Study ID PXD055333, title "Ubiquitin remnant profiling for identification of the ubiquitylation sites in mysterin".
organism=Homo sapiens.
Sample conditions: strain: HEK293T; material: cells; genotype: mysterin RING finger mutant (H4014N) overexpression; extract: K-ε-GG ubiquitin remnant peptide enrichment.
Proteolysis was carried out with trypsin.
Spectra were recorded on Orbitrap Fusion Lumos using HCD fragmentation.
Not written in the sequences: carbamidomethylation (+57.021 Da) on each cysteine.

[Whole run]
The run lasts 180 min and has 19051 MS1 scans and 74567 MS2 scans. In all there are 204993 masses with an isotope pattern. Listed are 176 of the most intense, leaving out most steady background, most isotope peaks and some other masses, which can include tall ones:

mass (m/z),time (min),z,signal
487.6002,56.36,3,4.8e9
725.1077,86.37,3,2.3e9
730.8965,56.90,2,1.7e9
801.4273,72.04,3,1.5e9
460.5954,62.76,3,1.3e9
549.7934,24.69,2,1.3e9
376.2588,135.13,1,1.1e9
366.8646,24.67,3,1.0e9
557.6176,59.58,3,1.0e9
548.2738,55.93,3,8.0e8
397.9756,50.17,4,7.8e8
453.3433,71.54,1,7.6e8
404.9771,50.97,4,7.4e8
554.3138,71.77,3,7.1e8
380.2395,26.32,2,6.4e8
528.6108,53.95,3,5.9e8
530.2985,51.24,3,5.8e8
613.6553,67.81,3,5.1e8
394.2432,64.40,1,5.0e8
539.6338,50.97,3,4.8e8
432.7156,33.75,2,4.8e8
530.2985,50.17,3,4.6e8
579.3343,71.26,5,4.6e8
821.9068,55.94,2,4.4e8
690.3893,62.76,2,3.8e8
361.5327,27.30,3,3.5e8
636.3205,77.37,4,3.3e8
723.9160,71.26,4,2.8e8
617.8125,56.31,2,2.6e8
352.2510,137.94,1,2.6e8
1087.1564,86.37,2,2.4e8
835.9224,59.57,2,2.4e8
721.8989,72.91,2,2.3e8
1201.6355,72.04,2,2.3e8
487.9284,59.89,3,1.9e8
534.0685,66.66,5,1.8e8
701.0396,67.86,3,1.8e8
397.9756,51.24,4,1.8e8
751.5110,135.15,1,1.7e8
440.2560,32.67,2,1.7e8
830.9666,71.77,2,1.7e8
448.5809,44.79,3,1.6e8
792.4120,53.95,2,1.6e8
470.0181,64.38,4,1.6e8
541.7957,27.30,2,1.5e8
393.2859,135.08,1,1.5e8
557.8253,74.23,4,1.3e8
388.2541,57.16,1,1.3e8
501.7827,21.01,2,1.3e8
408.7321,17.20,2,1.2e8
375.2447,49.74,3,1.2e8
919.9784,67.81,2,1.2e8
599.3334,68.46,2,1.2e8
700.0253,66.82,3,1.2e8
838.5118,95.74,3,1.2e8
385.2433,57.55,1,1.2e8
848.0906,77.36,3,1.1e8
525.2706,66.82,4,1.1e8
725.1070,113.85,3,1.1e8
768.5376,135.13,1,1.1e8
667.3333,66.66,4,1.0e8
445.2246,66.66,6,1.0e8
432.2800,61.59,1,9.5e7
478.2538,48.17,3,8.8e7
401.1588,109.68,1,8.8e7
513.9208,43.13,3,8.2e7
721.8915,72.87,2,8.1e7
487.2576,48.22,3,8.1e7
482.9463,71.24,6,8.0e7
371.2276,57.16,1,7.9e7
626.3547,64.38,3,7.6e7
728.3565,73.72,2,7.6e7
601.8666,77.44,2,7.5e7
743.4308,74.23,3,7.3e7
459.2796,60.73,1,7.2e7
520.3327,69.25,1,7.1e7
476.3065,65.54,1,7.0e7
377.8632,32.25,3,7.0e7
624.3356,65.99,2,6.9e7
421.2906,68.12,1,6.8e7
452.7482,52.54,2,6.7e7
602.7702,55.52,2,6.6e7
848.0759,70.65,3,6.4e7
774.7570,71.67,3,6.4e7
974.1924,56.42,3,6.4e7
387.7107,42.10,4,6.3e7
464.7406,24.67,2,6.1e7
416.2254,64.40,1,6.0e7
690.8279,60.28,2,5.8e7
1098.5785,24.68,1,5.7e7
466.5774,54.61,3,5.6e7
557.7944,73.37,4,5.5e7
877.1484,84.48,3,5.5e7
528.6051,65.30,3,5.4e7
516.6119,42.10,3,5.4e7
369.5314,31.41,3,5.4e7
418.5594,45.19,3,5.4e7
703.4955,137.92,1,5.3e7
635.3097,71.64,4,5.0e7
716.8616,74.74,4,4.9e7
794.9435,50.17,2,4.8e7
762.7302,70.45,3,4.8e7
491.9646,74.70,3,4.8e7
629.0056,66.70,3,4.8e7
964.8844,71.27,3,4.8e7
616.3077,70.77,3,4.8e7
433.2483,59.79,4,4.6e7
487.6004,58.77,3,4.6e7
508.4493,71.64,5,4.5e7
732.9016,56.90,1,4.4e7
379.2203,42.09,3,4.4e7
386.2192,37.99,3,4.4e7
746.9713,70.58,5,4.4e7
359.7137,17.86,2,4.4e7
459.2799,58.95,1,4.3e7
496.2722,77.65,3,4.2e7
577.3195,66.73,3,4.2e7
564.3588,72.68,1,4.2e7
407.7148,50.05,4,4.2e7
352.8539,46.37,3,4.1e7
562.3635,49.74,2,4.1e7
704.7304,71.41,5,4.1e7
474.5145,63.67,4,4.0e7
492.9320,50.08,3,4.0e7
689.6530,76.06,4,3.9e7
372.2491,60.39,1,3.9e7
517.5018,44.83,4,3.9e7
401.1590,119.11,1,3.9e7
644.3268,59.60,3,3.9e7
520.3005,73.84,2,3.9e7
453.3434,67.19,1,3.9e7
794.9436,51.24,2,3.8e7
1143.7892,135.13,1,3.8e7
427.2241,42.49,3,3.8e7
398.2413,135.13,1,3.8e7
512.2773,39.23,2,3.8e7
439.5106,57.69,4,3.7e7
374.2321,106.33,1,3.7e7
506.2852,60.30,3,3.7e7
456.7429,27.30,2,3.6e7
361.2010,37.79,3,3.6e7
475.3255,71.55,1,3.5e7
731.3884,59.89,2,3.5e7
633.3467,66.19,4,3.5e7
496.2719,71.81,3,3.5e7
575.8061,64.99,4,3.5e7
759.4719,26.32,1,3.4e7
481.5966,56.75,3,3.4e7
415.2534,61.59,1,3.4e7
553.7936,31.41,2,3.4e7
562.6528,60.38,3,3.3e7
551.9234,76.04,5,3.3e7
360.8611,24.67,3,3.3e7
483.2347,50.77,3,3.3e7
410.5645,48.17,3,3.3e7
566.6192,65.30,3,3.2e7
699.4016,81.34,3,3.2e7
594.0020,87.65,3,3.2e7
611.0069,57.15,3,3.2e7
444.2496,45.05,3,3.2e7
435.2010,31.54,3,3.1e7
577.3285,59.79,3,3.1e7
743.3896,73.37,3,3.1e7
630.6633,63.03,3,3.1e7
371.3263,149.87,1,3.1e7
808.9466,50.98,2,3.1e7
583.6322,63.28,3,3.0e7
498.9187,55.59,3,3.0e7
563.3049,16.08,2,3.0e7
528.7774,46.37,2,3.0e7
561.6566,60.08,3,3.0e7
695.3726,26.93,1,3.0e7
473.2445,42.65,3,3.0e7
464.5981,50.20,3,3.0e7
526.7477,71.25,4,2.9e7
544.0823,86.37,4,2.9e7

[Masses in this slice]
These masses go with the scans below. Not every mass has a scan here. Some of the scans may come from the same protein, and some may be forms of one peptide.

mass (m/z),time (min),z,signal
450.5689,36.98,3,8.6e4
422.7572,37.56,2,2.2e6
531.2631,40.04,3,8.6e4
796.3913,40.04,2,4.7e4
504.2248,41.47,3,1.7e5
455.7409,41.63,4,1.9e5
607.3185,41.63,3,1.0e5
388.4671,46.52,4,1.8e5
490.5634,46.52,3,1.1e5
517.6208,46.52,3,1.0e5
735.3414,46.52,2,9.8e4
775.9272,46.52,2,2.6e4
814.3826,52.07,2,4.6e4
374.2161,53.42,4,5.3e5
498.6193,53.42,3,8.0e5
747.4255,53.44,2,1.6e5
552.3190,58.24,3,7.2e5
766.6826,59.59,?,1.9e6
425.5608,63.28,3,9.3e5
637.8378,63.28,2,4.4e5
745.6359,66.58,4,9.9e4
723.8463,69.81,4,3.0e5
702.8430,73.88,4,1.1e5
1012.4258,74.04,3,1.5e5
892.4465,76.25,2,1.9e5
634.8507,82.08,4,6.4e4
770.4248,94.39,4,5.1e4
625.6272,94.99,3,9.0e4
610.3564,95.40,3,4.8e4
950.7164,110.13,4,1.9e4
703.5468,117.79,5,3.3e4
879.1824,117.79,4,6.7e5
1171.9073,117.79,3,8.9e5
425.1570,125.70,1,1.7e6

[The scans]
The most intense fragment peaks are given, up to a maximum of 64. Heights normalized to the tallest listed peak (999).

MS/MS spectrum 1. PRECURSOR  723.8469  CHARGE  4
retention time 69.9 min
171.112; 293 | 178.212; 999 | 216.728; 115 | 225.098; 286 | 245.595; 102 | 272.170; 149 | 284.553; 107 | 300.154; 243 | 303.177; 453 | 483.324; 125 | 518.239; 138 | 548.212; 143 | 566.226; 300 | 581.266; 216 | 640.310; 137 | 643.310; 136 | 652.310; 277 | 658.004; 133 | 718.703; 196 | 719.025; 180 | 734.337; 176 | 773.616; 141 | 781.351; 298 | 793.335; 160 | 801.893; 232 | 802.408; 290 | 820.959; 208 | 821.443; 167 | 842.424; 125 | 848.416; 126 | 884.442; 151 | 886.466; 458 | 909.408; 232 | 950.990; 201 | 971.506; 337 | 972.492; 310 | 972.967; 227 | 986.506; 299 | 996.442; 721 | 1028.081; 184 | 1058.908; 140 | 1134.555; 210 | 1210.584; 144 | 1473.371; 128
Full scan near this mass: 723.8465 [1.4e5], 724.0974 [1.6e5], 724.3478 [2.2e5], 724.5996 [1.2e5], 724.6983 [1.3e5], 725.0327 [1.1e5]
Fragment assignments: 171.112 is b2, 300.154 is b3, 303.177 is y2, 581.266 is y4, 652.310 is y5, 781.351 is y6, 909.408 is y7, 996.442 is y8, 1210.584 is y10
Suggested sequence: LGEYEDVSRVEK[GG]YTISQEAYDQR
Chance of being right: 90%
Source protein: Tubulin-folding cofactor B (TBCB, Q99426)

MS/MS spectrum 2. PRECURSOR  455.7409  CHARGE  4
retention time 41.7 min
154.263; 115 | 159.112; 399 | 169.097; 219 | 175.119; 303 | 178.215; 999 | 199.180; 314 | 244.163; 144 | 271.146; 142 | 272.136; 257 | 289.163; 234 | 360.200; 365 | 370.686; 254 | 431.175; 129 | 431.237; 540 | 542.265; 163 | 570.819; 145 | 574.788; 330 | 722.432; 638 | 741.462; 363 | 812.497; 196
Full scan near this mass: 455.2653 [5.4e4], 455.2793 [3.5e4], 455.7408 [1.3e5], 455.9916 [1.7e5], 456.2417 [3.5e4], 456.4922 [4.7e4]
Fragment assignments: 175.119 is y1, 199.180 is a2, 272.136 is y2-NH3, 289.163 is y2, 360.200 is y3, 431.237 is y4, 542.265 is y5-NH3, 574.788 is b9 2+
Suggested sequence: LLK[GG]SNHPEDLQAANR
Chance of being right: 90%
Source protein: ADP-ribosylation factor-binding protein GGA2 (GGA2, Q9UJY4)

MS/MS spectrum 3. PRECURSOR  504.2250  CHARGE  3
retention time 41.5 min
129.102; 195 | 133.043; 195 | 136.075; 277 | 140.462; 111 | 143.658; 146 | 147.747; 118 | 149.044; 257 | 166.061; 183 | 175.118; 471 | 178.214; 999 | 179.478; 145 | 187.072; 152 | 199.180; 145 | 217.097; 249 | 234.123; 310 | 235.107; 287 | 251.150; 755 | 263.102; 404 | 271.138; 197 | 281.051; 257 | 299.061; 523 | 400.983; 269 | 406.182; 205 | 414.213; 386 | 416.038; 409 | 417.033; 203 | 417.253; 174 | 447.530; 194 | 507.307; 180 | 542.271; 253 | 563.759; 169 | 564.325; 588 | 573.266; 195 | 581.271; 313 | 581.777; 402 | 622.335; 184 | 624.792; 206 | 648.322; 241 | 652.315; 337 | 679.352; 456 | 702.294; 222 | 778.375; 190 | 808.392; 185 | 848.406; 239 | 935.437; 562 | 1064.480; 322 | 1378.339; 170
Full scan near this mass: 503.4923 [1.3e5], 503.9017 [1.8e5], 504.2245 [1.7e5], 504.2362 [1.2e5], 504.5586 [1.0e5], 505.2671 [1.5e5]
Fragment assignments: 133.043 is immonium C(cam), 175.118 is y1, 235.107 is a2, 263.102 is b2, 406.182 is y3, 581.271 is y9 2+, 581.777 is y9 2+ isotope, 624.792 is y10 2+, 648.322 is y4, 848.406 is y6, 935.437 is y7, 1064.480 is y8
Suggested sequence: FDSPESAEK[GG]ACR
Chance of being right: 99%
Source protein: Myelin expression factor 2 (MYEF2, Q9P2K5)

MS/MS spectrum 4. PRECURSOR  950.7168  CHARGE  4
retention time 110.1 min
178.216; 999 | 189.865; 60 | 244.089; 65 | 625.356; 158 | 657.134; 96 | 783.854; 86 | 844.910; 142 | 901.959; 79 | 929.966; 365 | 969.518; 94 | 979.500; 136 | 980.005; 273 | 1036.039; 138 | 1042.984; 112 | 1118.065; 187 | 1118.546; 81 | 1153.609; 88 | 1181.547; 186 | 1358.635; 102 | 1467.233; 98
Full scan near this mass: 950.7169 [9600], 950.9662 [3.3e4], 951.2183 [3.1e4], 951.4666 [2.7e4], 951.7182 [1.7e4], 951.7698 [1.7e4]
Fragment assignments: 625.356 is y4, 844.910 is y13 2+, 929.966 is y15 2+, 969.518 is y7, 979.500 is y16 2+, 980.005 is y16 2+ isotope, 1036.039 is y17 2+
Suggested sequence: FQSSAVM[Oxidation]ALQEASEAYLVGLFEDTNLCAIHAK[GG]R
Chance of being right: 60%
Source protein: Histone H3.2 (H3C15, Q71DI3), if the peptide is right

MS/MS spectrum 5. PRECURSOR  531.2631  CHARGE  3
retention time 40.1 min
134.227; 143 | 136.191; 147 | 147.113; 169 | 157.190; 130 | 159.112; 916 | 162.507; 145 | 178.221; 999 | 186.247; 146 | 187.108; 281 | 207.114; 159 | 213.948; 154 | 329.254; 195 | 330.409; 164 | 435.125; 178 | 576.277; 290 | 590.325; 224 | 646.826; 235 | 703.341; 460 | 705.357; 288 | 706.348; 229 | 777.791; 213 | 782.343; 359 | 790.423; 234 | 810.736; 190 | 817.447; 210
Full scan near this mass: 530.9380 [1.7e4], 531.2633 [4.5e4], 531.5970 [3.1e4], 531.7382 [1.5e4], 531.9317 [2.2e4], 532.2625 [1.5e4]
Fragment assignments: 147.113 is y1, 159.112 is a2, 187.108 is b2, 590.325 is y4, 703.341 is y11 2+, 705.357 is y5
Suggested sequence: SVPTTQCLDNSK[GG]K
Chance of being right: 85%
Source protein: Proliferation marker protein Ki-67 (MKI67, P46013)

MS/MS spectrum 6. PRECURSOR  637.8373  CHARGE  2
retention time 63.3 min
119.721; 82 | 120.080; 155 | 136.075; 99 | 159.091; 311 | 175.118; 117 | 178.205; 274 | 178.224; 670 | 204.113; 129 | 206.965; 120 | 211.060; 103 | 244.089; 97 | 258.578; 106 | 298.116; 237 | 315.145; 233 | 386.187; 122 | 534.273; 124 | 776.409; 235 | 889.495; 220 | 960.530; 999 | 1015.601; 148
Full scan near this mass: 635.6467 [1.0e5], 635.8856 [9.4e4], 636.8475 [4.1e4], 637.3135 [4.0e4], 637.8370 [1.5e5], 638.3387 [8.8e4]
Fragment assignments: 159.091 is immonium W, 175.118 is y1, 298.116 is b2-NH3, 315.145 is b2, 386.187 is b3, 534.273 is y4, 776.409 is y5, 889.495 is y6, 960.530 is y7
Suggested sequence: WQAIK[GG]DLMR
Chance of being right: 99%
Source protein: Myelin expression factor 2 (MYEF2, Q9P2K5)

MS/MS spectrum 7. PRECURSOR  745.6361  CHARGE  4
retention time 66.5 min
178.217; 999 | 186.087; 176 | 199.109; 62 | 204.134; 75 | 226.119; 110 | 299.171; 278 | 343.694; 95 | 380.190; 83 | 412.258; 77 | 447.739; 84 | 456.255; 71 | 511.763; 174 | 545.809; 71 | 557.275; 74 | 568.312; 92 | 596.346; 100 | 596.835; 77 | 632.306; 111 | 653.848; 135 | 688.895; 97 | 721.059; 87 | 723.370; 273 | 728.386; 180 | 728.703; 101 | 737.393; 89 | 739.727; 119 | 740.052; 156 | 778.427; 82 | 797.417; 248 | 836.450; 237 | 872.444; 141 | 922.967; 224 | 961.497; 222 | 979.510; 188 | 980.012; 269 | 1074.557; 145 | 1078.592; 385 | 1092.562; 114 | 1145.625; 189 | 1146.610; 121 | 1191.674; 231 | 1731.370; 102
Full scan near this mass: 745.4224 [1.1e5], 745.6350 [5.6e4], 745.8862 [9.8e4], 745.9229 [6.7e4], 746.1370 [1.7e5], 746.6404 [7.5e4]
Fragment assignments: 199.109 is b2, 204.134 is y2, 447.739 is b7 2+, 511.763 is b8 2+, 568.312 is b9 2+, 653.848 is b11-NH3 2+, 728.386 is y20 3+, 797.417 is b6, 872.444 is y16 2+, 922.967 is y17 2+, 961.497 is y9, 979.510 is y18 2+, 980.012 is y18 2+ isotope, 1145.625 is y11
Suggested sequence: TPVK[GG]EQPQLTSTCHIAISNSENLLGK
Chance of being right: 90%
Source protein: Proliferation marker protein Ki-67 (MKI67, P46013)

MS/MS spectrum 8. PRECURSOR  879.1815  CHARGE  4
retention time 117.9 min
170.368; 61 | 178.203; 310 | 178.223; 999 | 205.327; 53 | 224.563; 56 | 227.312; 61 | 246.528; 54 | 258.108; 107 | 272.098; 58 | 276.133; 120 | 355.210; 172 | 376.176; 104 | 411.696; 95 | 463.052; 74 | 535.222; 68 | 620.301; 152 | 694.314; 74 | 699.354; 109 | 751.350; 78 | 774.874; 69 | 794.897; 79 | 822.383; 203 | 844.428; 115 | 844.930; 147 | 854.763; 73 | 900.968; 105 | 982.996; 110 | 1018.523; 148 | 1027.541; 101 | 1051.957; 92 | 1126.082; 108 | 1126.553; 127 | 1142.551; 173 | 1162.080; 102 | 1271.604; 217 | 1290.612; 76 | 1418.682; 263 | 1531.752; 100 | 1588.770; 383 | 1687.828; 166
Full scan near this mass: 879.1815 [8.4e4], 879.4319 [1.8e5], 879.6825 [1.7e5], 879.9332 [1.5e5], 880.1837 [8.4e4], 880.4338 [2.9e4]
Fragment assignments: 258.108 is internal QE, 276.133 is b2, 355.210 is y3, 620.301 is b6, 699.354 is y6, 751.350 is b7, 794.897 is y14 2+, 822.383 is b8, 844.428 is y15 2+, 844.930 is y15 2+ isotope, 900.968 is y16 2+, 1027.541 is y9, 1142.551 is y10, 1271.604 is y11, 1418.682 is y12, 1531.752 is y13, 1588.770 is y14, 1687.828 is y15
Suggested sequence: FQSSAVMALQEASEAYLVGLFEDTNLCAIHAK
Chance of being right: 90%
Source protein: Histone H3.2 (H3C15, Q71DI3)

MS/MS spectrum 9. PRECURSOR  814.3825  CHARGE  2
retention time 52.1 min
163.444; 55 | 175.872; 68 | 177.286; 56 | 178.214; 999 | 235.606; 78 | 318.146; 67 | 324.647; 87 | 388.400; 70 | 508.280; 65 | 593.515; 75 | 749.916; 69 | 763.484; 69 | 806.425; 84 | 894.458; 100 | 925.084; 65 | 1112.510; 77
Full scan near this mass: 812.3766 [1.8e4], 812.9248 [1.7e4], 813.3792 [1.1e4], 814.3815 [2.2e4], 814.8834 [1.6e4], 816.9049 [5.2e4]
Fragment assignments: 894.458 is y8, 1112.510 is y10
Suggested sequence: SEGK[GG]SMFAGVPTM[Oxidation]R
Chance of being right: 45%
Other possibilities: SEGK[GG]SM[Oxidation]FAGVPTMR - 15%
Source protein: Surfeit locus protein 4 (SURF4, O15260), if the peptide is right

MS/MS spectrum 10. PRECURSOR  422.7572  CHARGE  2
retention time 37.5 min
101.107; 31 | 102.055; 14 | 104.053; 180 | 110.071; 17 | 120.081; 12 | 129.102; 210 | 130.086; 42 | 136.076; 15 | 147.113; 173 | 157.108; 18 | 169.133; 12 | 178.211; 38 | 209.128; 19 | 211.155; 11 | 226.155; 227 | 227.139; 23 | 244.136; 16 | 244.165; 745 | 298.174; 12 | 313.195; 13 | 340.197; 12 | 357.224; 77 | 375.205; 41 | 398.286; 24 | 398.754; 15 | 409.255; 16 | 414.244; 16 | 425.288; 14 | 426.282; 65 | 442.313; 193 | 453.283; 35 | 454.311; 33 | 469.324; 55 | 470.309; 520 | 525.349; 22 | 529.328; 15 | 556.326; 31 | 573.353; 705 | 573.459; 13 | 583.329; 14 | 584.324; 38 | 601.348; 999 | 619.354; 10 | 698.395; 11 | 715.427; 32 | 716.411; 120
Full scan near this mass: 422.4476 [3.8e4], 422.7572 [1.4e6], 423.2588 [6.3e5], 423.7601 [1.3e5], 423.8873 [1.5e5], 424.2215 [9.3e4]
Fragment assignments: 101.107 is immonium K, 104.053 is immonium M, 129.102 is y1-H2O, 130.086 is y1-NH3, 147.113 is y1, 226.155 is y2-H2O, 227.139 is y2-NH3, 244.165 is y2, 340.197 is b3-NH3, 357.224 is b3, 375.205 is y3, 414.244 is prec-NH3 2+, 442.313 is a4, 453.283 is b4-NH3, 470.309 is b4, 573.353 is a5, 584.324 is b5-NH3, 601.348 is b5, 698.395 is b6
Suggested sequence: RVTIMPK
Chance of being right: 95%
Source protein: Histone H3.2 (H3C15, Q71DI3) (or a close relative)

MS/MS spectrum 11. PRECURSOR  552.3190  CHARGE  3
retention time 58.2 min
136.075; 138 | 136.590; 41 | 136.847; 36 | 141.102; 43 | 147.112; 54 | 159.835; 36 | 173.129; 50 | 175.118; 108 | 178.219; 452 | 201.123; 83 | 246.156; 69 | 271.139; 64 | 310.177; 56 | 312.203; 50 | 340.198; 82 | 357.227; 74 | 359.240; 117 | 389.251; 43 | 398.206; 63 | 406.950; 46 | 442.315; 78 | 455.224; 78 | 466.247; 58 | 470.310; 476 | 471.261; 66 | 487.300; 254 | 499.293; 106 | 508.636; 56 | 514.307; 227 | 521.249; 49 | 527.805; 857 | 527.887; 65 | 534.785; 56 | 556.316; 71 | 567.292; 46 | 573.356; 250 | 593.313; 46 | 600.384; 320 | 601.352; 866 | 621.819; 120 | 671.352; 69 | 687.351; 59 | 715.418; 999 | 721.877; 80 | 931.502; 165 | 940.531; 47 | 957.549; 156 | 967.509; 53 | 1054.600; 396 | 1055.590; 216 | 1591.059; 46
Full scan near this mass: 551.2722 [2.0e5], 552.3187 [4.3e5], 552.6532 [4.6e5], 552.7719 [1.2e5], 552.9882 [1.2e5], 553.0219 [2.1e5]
Against scan 10, the neutral mass is about 810.44 Da heavier. The peaks in common include scan 10's b3, b4 and b5. Moved by the same mass: scan 10's y1 to 957.549 (y7 here), y2 to 1054.600 (y8 here).
Fragment assignments: 173.129 is internal VT-CO, 175.118 is y1, 201.123 is internal VT, 246.156 is y2, 340.198 is b3-NH3, 357.227 is b3, 359.240 is y3, 442.315 is a4, 455.224 is internal PK[GG]D, 470.310 is b4, 487.300 is y4, 527.805 is y8 2+, 573.356 is a5, 600.384 is y5, 601.352 is b5, 715.418 is y6, 940.531 is b7, 957.549 is y7, 1054.600 is y8
Suggested sequence: RVTIMPK[GG]DIQLAR
Chance of being right: 99%
Source protein: Histone H3.2 (H3C15, Q71DI3) (or a close relative)

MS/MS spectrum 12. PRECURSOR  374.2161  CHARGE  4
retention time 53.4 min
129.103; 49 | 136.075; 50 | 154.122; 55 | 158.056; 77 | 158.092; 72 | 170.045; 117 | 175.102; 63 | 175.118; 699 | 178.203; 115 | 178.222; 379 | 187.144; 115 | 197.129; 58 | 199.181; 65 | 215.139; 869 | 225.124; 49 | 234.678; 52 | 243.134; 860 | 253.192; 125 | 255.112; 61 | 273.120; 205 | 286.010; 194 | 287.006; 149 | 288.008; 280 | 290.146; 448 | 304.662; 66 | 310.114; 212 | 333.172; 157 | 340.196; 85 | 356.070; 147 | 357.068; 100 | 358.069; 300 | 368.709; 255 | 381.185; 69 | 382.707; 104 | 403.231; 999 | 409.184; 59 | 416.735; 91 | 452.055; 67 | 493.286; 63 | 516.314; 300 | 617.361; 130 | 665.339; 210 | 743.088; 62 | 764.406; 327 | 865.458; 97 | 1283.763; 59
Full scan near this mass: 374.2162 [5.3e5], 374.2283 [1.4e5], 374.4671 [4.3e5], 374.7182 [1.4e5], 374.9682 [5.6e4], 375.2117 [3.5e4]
Fragment assignments: 158.092 is y1-NH3, 175.118 is y1, 187.144 is internal IT-CO, 197.129 is internal IT-H2O, 215.139 is internal IT, 273.120 is y2-NH3, 290.146 is y2, 310.114 is internal HGD, 333.172 is b5 2+, 382.707 is b6 2+, 403.231 is y3, 409.184 is internal HGDV, 493.286 is b3, 516.314 is y4, 617.361 is y5, 665.339 is b5, 764.406 is b6
Suggested sequence: LK[GG]HGDVITIIDR
Chance of being right: 99%
Source protein: Proliferation marker protein Ki-67 (MKI67, P46013)

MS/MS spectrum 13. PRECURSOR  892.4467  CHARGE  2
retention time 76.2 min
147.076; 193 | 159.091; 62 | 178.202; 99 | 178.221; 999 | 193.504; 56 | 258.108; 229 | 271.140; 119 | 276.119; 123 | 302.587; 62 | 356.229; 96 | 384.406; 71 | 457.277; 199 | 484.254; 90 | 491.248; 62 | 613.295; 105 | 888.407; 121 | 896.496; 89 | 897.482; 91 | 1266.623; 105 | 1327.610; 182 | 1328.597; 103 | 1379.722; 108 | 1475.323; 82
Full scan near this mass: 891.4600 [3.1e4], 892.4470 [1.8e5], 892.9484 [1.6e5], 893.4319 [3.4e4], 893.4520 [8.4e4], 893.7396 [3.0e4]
Fragment assignments: 147.076 is y1, 159.091 is immonium W, 258.108 is y2-H2O, 276.119 is y2, 356.229 is b2, 457.277 is b3, 484.254 is internal PSWL, 613.295 is internal PSWLE, 888.407 is y7, 1327.610 is y12, 1379.722 is b12
Suggested sequence: LK[GG]TPGVDAPSWLEEQ
Chance of being right: 99%
Source protein: Arfaptin-1 (ARFIP1, P53367)

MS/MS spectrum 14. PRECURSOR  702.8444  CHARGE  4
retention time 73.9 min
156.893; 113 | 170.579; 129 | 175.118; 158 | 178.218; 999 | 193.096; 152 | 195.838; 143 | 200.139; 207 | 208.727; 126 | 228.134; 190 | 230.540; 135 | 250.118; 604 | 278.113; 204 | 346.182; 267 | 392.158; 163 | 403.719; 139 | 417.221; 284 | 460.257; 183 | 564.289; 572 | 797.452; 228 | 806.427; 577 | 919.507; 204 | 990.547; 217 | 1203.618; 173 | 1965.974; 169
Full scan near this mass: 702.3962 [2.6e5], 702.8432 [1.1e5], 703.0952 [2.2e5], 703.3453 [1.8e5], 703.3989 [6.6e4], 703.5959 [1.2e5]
Fragment assignments: 175.118 is y1, 200.139 is internal NL-CO, 228.134 is internal NL, 250.118 is a2, 278.113 is b2, 346.182 is y3, 392.158 is b3, 403.719 is y6 2+, 417.221 is y4, 460.257 is y7 2+, 564.289 is y5, 806.427 is y6, 919.507 is y7, 990.547 is y8
Suggested sequence: NYNLEQTLDDHSSSITAIK[GG]FAGNR
Chance of being right: 90%
Source protein: WD repeat-containing protein 62 (WDR62, O43379)

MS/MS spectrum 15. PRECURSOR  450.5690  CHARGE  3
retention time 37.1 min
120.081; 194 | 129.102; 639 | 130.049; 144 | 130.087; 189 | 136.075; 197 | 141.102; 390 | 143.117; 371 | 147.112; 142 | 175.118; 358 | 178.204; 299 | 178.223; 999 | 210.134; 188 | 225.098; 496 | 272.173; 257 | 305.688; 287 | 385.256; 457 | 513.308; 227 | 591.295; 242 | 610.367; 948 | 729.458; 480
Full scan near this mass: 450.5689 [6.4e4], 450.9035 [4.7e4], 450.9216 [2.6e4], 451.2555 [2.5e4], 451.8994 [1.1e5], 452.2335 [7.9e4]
Fragment assignments: 175.118 is y1, 225.098 is b2, 272.173 is y2, 305.688 is y5 2+, 385.256 is y3, 513.308 is y4, 610.367 is y5
Suggested sequence: SHDGK[GG]TPQLPR
Chance of being right: 99%
Source protein: Myelin expression factor 2 (MYEF2, Q9P2K5)

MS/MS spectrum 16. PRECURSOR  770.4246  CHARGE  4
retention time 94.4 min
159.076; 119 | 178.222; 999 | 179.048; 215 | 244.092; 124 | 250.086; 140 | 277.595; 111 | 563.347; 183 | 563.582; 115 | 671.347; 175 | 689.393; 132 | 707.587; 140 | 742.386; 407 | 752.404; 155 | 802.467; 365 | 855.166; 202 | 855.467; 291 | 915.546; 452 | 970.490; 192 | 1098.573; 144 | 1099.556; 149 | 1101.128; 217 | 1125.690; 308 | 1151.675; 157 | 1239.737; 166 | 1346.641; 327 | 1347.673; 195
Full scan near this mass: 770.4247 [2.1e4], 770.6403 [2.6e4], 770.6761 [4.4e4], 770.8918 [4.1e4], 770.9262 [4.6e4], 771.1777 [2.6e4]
Fragment assignments: 159.076 is b2, 563.347 is y10 2+, 689.393 is y6, 802.467 is y7, 915.546 is y8, 1125.690 is y10, 1239.737 is y11
Suggested sequence: SAGGLMFNTGIGQHILK[GG]NPLIINSIIDK
Chance of being right: 60%
Source protein: Dimethyladenosine transferase (DIMT1, Q9UNQ2), if the peptide is right

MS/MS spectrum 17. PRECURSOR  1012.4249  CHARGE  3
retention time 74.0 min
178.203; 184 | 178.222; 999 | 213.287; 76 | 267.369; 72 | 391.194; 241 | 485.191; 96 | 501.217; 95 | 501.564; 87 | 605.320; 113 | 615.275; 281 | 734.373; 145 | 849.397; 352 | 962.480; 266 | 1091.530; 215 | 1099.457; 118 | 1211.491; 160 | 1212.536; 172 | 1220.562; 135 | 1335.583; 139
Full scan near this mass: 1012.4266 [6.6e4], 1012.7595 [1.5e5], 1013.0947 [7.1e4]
Fragment assignments: 391.194 is y3, 485.191 is internal PEEE, 501.217 is internal EEEL, 605.320 is y5, 615.275 is b5, 734.373 is y6, 849.397 is y7, 962.480 is y8, 1091.530 is y9, 1099.457 is b9, 1212.536 is b10, 1220.562 is y10, 1335.583 is y11
Suggested sequence: GDAEK[GG]PEEELEEDDDEELDETLSER
Chance of being right: 90%
Source protein: Mitochondrial import receptor subunit TOM22 homolog (TOMM22, Q9NS69)

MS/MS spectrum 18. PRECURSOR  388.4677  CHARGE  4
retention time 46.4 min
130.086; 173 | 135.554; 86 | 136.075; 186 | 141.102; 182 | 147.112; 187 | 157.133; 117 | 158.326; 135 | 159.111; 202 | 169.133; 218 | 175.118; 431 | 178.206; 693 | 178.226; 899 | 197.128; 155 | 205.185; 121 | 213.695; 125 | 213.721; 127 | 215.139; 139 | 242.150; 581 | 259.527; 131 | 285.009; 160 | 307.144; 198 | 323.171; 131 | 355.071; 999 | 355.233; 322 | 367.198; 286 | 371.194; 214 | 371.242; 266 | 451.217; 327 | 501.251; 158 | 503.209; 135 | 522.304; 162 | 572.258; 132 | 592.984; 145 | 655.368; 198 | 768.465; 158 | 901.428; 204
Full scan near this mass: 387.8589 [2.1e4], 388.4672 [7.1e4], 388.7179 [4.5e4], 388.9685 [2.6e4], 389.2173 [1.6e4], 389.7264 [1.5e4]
Fragment assignments: 130.086 is y1-NH3, 147.112 is y1, 242.150 is b2, 307.144 is y2, 355.233 is b3, 367.198 is y8 3+, 451.217 is y6 2+, 572.258 is y4, 901.428 is y6
Suggested sequence: IQLPVVSK[GG]QHCK
Chance of being right: 99%
Source protein: Proliferation marker protein Ki-67 (MKI67, P46013)

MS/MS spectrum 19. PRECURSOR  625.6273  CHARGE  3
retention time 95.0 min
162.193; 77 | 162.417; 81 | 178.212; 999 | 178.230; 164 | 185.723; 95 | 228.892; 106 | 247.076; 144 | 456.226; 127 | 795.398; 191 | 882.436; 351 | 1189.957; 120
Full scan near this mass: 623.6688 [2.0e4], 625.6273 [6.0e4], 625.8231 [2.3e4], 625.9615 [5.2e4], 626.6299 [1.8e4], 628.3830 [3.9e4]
Fragment assignments: 247.076 is b2, 795.398 is y7, 882.436 is y8
Suggested sequence: MDFK[GG]EDLSGIAEMFK
Chance of being right: 60%
Source protein: Proliferation marker protein Ki-67 (MKI67, P46013), if the peptide is right

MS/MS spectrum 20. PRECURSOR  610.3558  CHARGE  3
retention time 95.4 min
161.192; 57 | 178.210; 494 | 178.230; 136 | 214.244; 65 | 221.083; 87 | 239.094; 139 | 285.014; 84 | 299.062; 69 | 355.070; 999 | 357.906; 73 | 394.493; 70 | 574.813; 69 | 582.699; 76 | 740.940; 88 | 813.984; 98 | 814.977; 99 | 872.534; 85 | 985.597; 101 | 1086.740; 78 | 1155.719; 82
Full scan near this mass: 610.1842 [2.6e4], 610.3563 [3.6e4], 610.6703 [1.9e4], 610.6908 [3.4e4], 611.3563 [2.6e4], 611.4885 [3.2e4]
Fragment assignments: 813.984 is y13 2+, 872.534 is y6, 985.597 is y7, 1155.719 is y9
Suggested sequence: TTFPNLGLLLEK[GG]LQK
Chance of being right: 65%
Other possibilities: TTFPNLGLLLEKLQK[GG] - 20%
Source protein: Zinc finger and BTB domain-containing protein 40 (ZBTB40, Q9NUA8)

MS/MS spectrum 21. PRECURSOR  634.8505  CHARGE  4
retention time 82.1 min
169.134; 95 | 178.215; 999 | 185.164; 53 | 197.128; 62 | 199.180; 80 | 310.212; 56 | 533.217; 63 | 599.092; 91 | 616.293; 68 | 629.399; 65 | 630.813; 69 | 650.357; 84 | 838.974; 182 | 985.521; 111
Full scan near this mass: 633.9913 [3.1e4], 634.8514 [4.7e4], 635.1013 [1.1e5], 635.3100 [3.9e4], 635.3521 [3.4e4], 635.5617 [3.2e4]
Fragment assignments: 629.399 is y5, 650.357 is y10 2+, 985.521 is y16 2+
Suggested sequence: SGPVILADEIKNPAMEK[GG]LELVR
Chance of being right: 35%
Other possibilities: SGPVILADEIK[GG]NPAMEKLELVR - 25%
Source protein: Arfaptin-1 (ARFIP1, P53367), if the peptide is right

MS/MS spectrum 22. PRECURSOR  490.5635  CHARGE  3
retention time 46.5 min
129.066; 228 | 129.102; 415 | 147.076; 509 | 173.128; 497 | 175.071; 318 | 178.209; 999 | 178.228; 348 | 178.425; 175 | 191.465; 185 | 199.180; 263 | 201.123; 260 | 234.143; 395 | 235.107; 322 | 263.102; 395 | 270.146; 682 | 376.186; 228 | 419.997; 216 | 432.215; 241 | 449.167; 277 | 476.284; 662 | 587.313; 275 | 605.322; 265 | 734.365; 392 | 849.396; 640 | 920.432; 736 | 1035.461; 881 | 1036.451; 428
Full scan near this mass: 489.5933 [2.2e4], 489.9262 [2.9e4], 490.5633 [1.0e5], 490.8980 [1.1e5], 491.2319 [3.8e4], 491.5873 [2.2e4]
Fragment assignments: 129.102 is y1-H2O, 147.076 is a2, 173.128 is internal SI-CO, 175.071 is b2, 201.123 is internal SI, 234.143 is y2, 235.107 is internal FD-CO, 263.102 is internal FD, 270.146 is b3-H2O, 376.186 is internal IFD, 449.167 is internal FDAD, 476.284 is y3, 587.313 is y4-H2O, 605.322 is y4, 734.365 is y5, 849.396 is y6, 920.432 is y7, 1035.461 is y8
Suggested sequence: SSIFDADEEK[GG]SK
Chance of being right: 99%
Source protein: ADP-ribosylation factor-binding protein GGA2 (GGA2, Q9UJY4)

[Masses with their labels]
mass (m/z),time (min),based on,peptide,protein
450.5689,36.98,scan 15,SHDGK[GG]TPQLPR,MYEF2
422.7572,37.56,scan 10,RVTIMPK,H3C15 (or a close relative)
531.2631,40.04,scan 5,SVPTTQCLDNSK[GG]K,MKI67
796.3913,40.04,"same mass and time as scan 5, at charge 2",SVPTTQCLDNSK[GG]K,MKI67
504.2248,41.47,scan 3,FDSPESAEK[GG]ACR,MYEF2
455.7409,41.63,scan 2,LLK[GG]SNHPEDLQAANR,GGA2
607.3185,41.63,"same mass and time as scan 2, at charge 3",LLK[GG]SNHPEDLQAANR,GGA2
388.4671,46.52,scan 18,IQLPVVSK[GG]QHCK,MKI67
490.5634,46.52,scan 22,SSIFDADEEK[GG]SK,GGA2
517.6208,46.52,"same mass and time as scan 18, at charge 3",IQLPVVSK[GG]QHCK,MKI67
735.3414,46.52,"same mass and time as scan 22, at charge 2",SSIFDADEEK[GG]SK,GGA2
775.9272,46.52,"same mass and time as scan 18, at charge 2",IQLPVVSK[GG]QHCK,MKI67
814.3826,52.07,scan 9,SEGK[GG]SMFAGVPTM[Oxidation]R (only a guess),"SURF4, if the peptide is right"
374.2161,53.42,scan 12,LK[GG]HGDVITIIDR,MKI67
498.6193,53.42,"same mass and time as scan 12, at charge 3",LK[GG]HGDVITIIDR,MKI67
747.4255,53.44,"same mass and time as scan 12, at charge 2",LK[GG]HGDVITIIDR,MKI67
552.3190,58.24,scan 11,RVTIMPK[GG]DIQLAR,H3C15 (or a close relative)
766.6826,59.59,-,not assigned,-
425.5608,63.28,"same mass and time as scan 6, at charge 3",WQAIK[GG]DLMR,MYEF2
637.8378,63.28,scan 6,WQAIK[GG]DLMR,MYEF2
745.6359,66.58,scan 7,TPVK[GG]EQPQLTSTCHIAISNSENLLGK,MKI67
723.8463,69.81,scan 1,LGEYEDVSRVEK[GG]YTISQEAYDQR,TBCB
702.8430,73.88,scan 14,NYNLEQTLDDHSSSITAIK[GG]FAGNR,WDR62
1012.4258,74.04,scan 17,GDAEK[GG]PEEELEEDDDEELDETLSER,TOMM22
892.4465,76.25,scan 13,LK[GG]TPGVDAPSWLEEQ,ARFIP1
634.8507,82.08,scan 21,SGPVILADEIKNPAMEK[GG]LELVR (only a guess),"ARFIP1, if the peptide is right"
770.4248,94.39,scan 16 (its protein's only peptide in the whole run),SAGGLMFNTGIGQHILK[GG]NPLIINSIIDK (uncertain),"DIMT1, if the peptide is right (rests on one peptide)"
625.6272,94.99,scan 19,MDFK[GG]EDLSGIAEMFK (uncertain),"MKI67, if the peptide is right"
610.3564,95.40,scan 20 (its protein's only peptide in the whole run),TTFPNLGLLLEK[GG]LQK (site uncertain),ZBTB40 (rests on one peptide)
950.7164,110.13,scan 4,FQSSAVM[Oxidation]ALQEASEAYLVGLFEDTNLCAIHAK[GG]R (uncertain),"H3C15, if the peptide is right"
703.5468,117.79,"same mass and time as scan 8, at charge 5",FQSSAVMALQEASEAYLVGLFEDTNLCAIHAK,H3C15
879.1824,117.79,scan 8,FQSSAVMALQEASEAYLVGLFEDTNLCAIHAK,H3C15
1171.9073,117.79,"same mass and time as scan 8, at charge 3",FQSSAVMALQEASEAYLVGLFEDTNLCAIHAK,H3C15
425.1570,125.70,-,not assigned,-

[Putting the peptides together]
- Scans 2 and 22: 2 peptides of ADP-ribosylation factor-binding protein GGA2 (GGA2, Q9UJY4). These scans cover residues 182-193 and 198-212 of its 613 residues.
- Scans 3, 6 and 15: 3 peptides of Myelin expression factor 2 (MYEF2, Q9P2K5). These scans cover residues 113-121, 319-329 and 569-580 of its 600 residues.
- Scans 5, 7, 12 and 18: 4 peptides of Proliferation marker protein Ki-67 (MKI67, P46013). These scans cover residues 39-50, 82-93, 220-232 and 761-786 of its 3256 residues. Scan 19 may belong here too.
- Scans 8, 10 and 11: 3 peptides of Histone H3.2 (H3C15, Q71DI3). These scans cover residues 85-129 of its 136 residues. 2 of the peptides could also come from a close relative. Scan 4 may belong here too.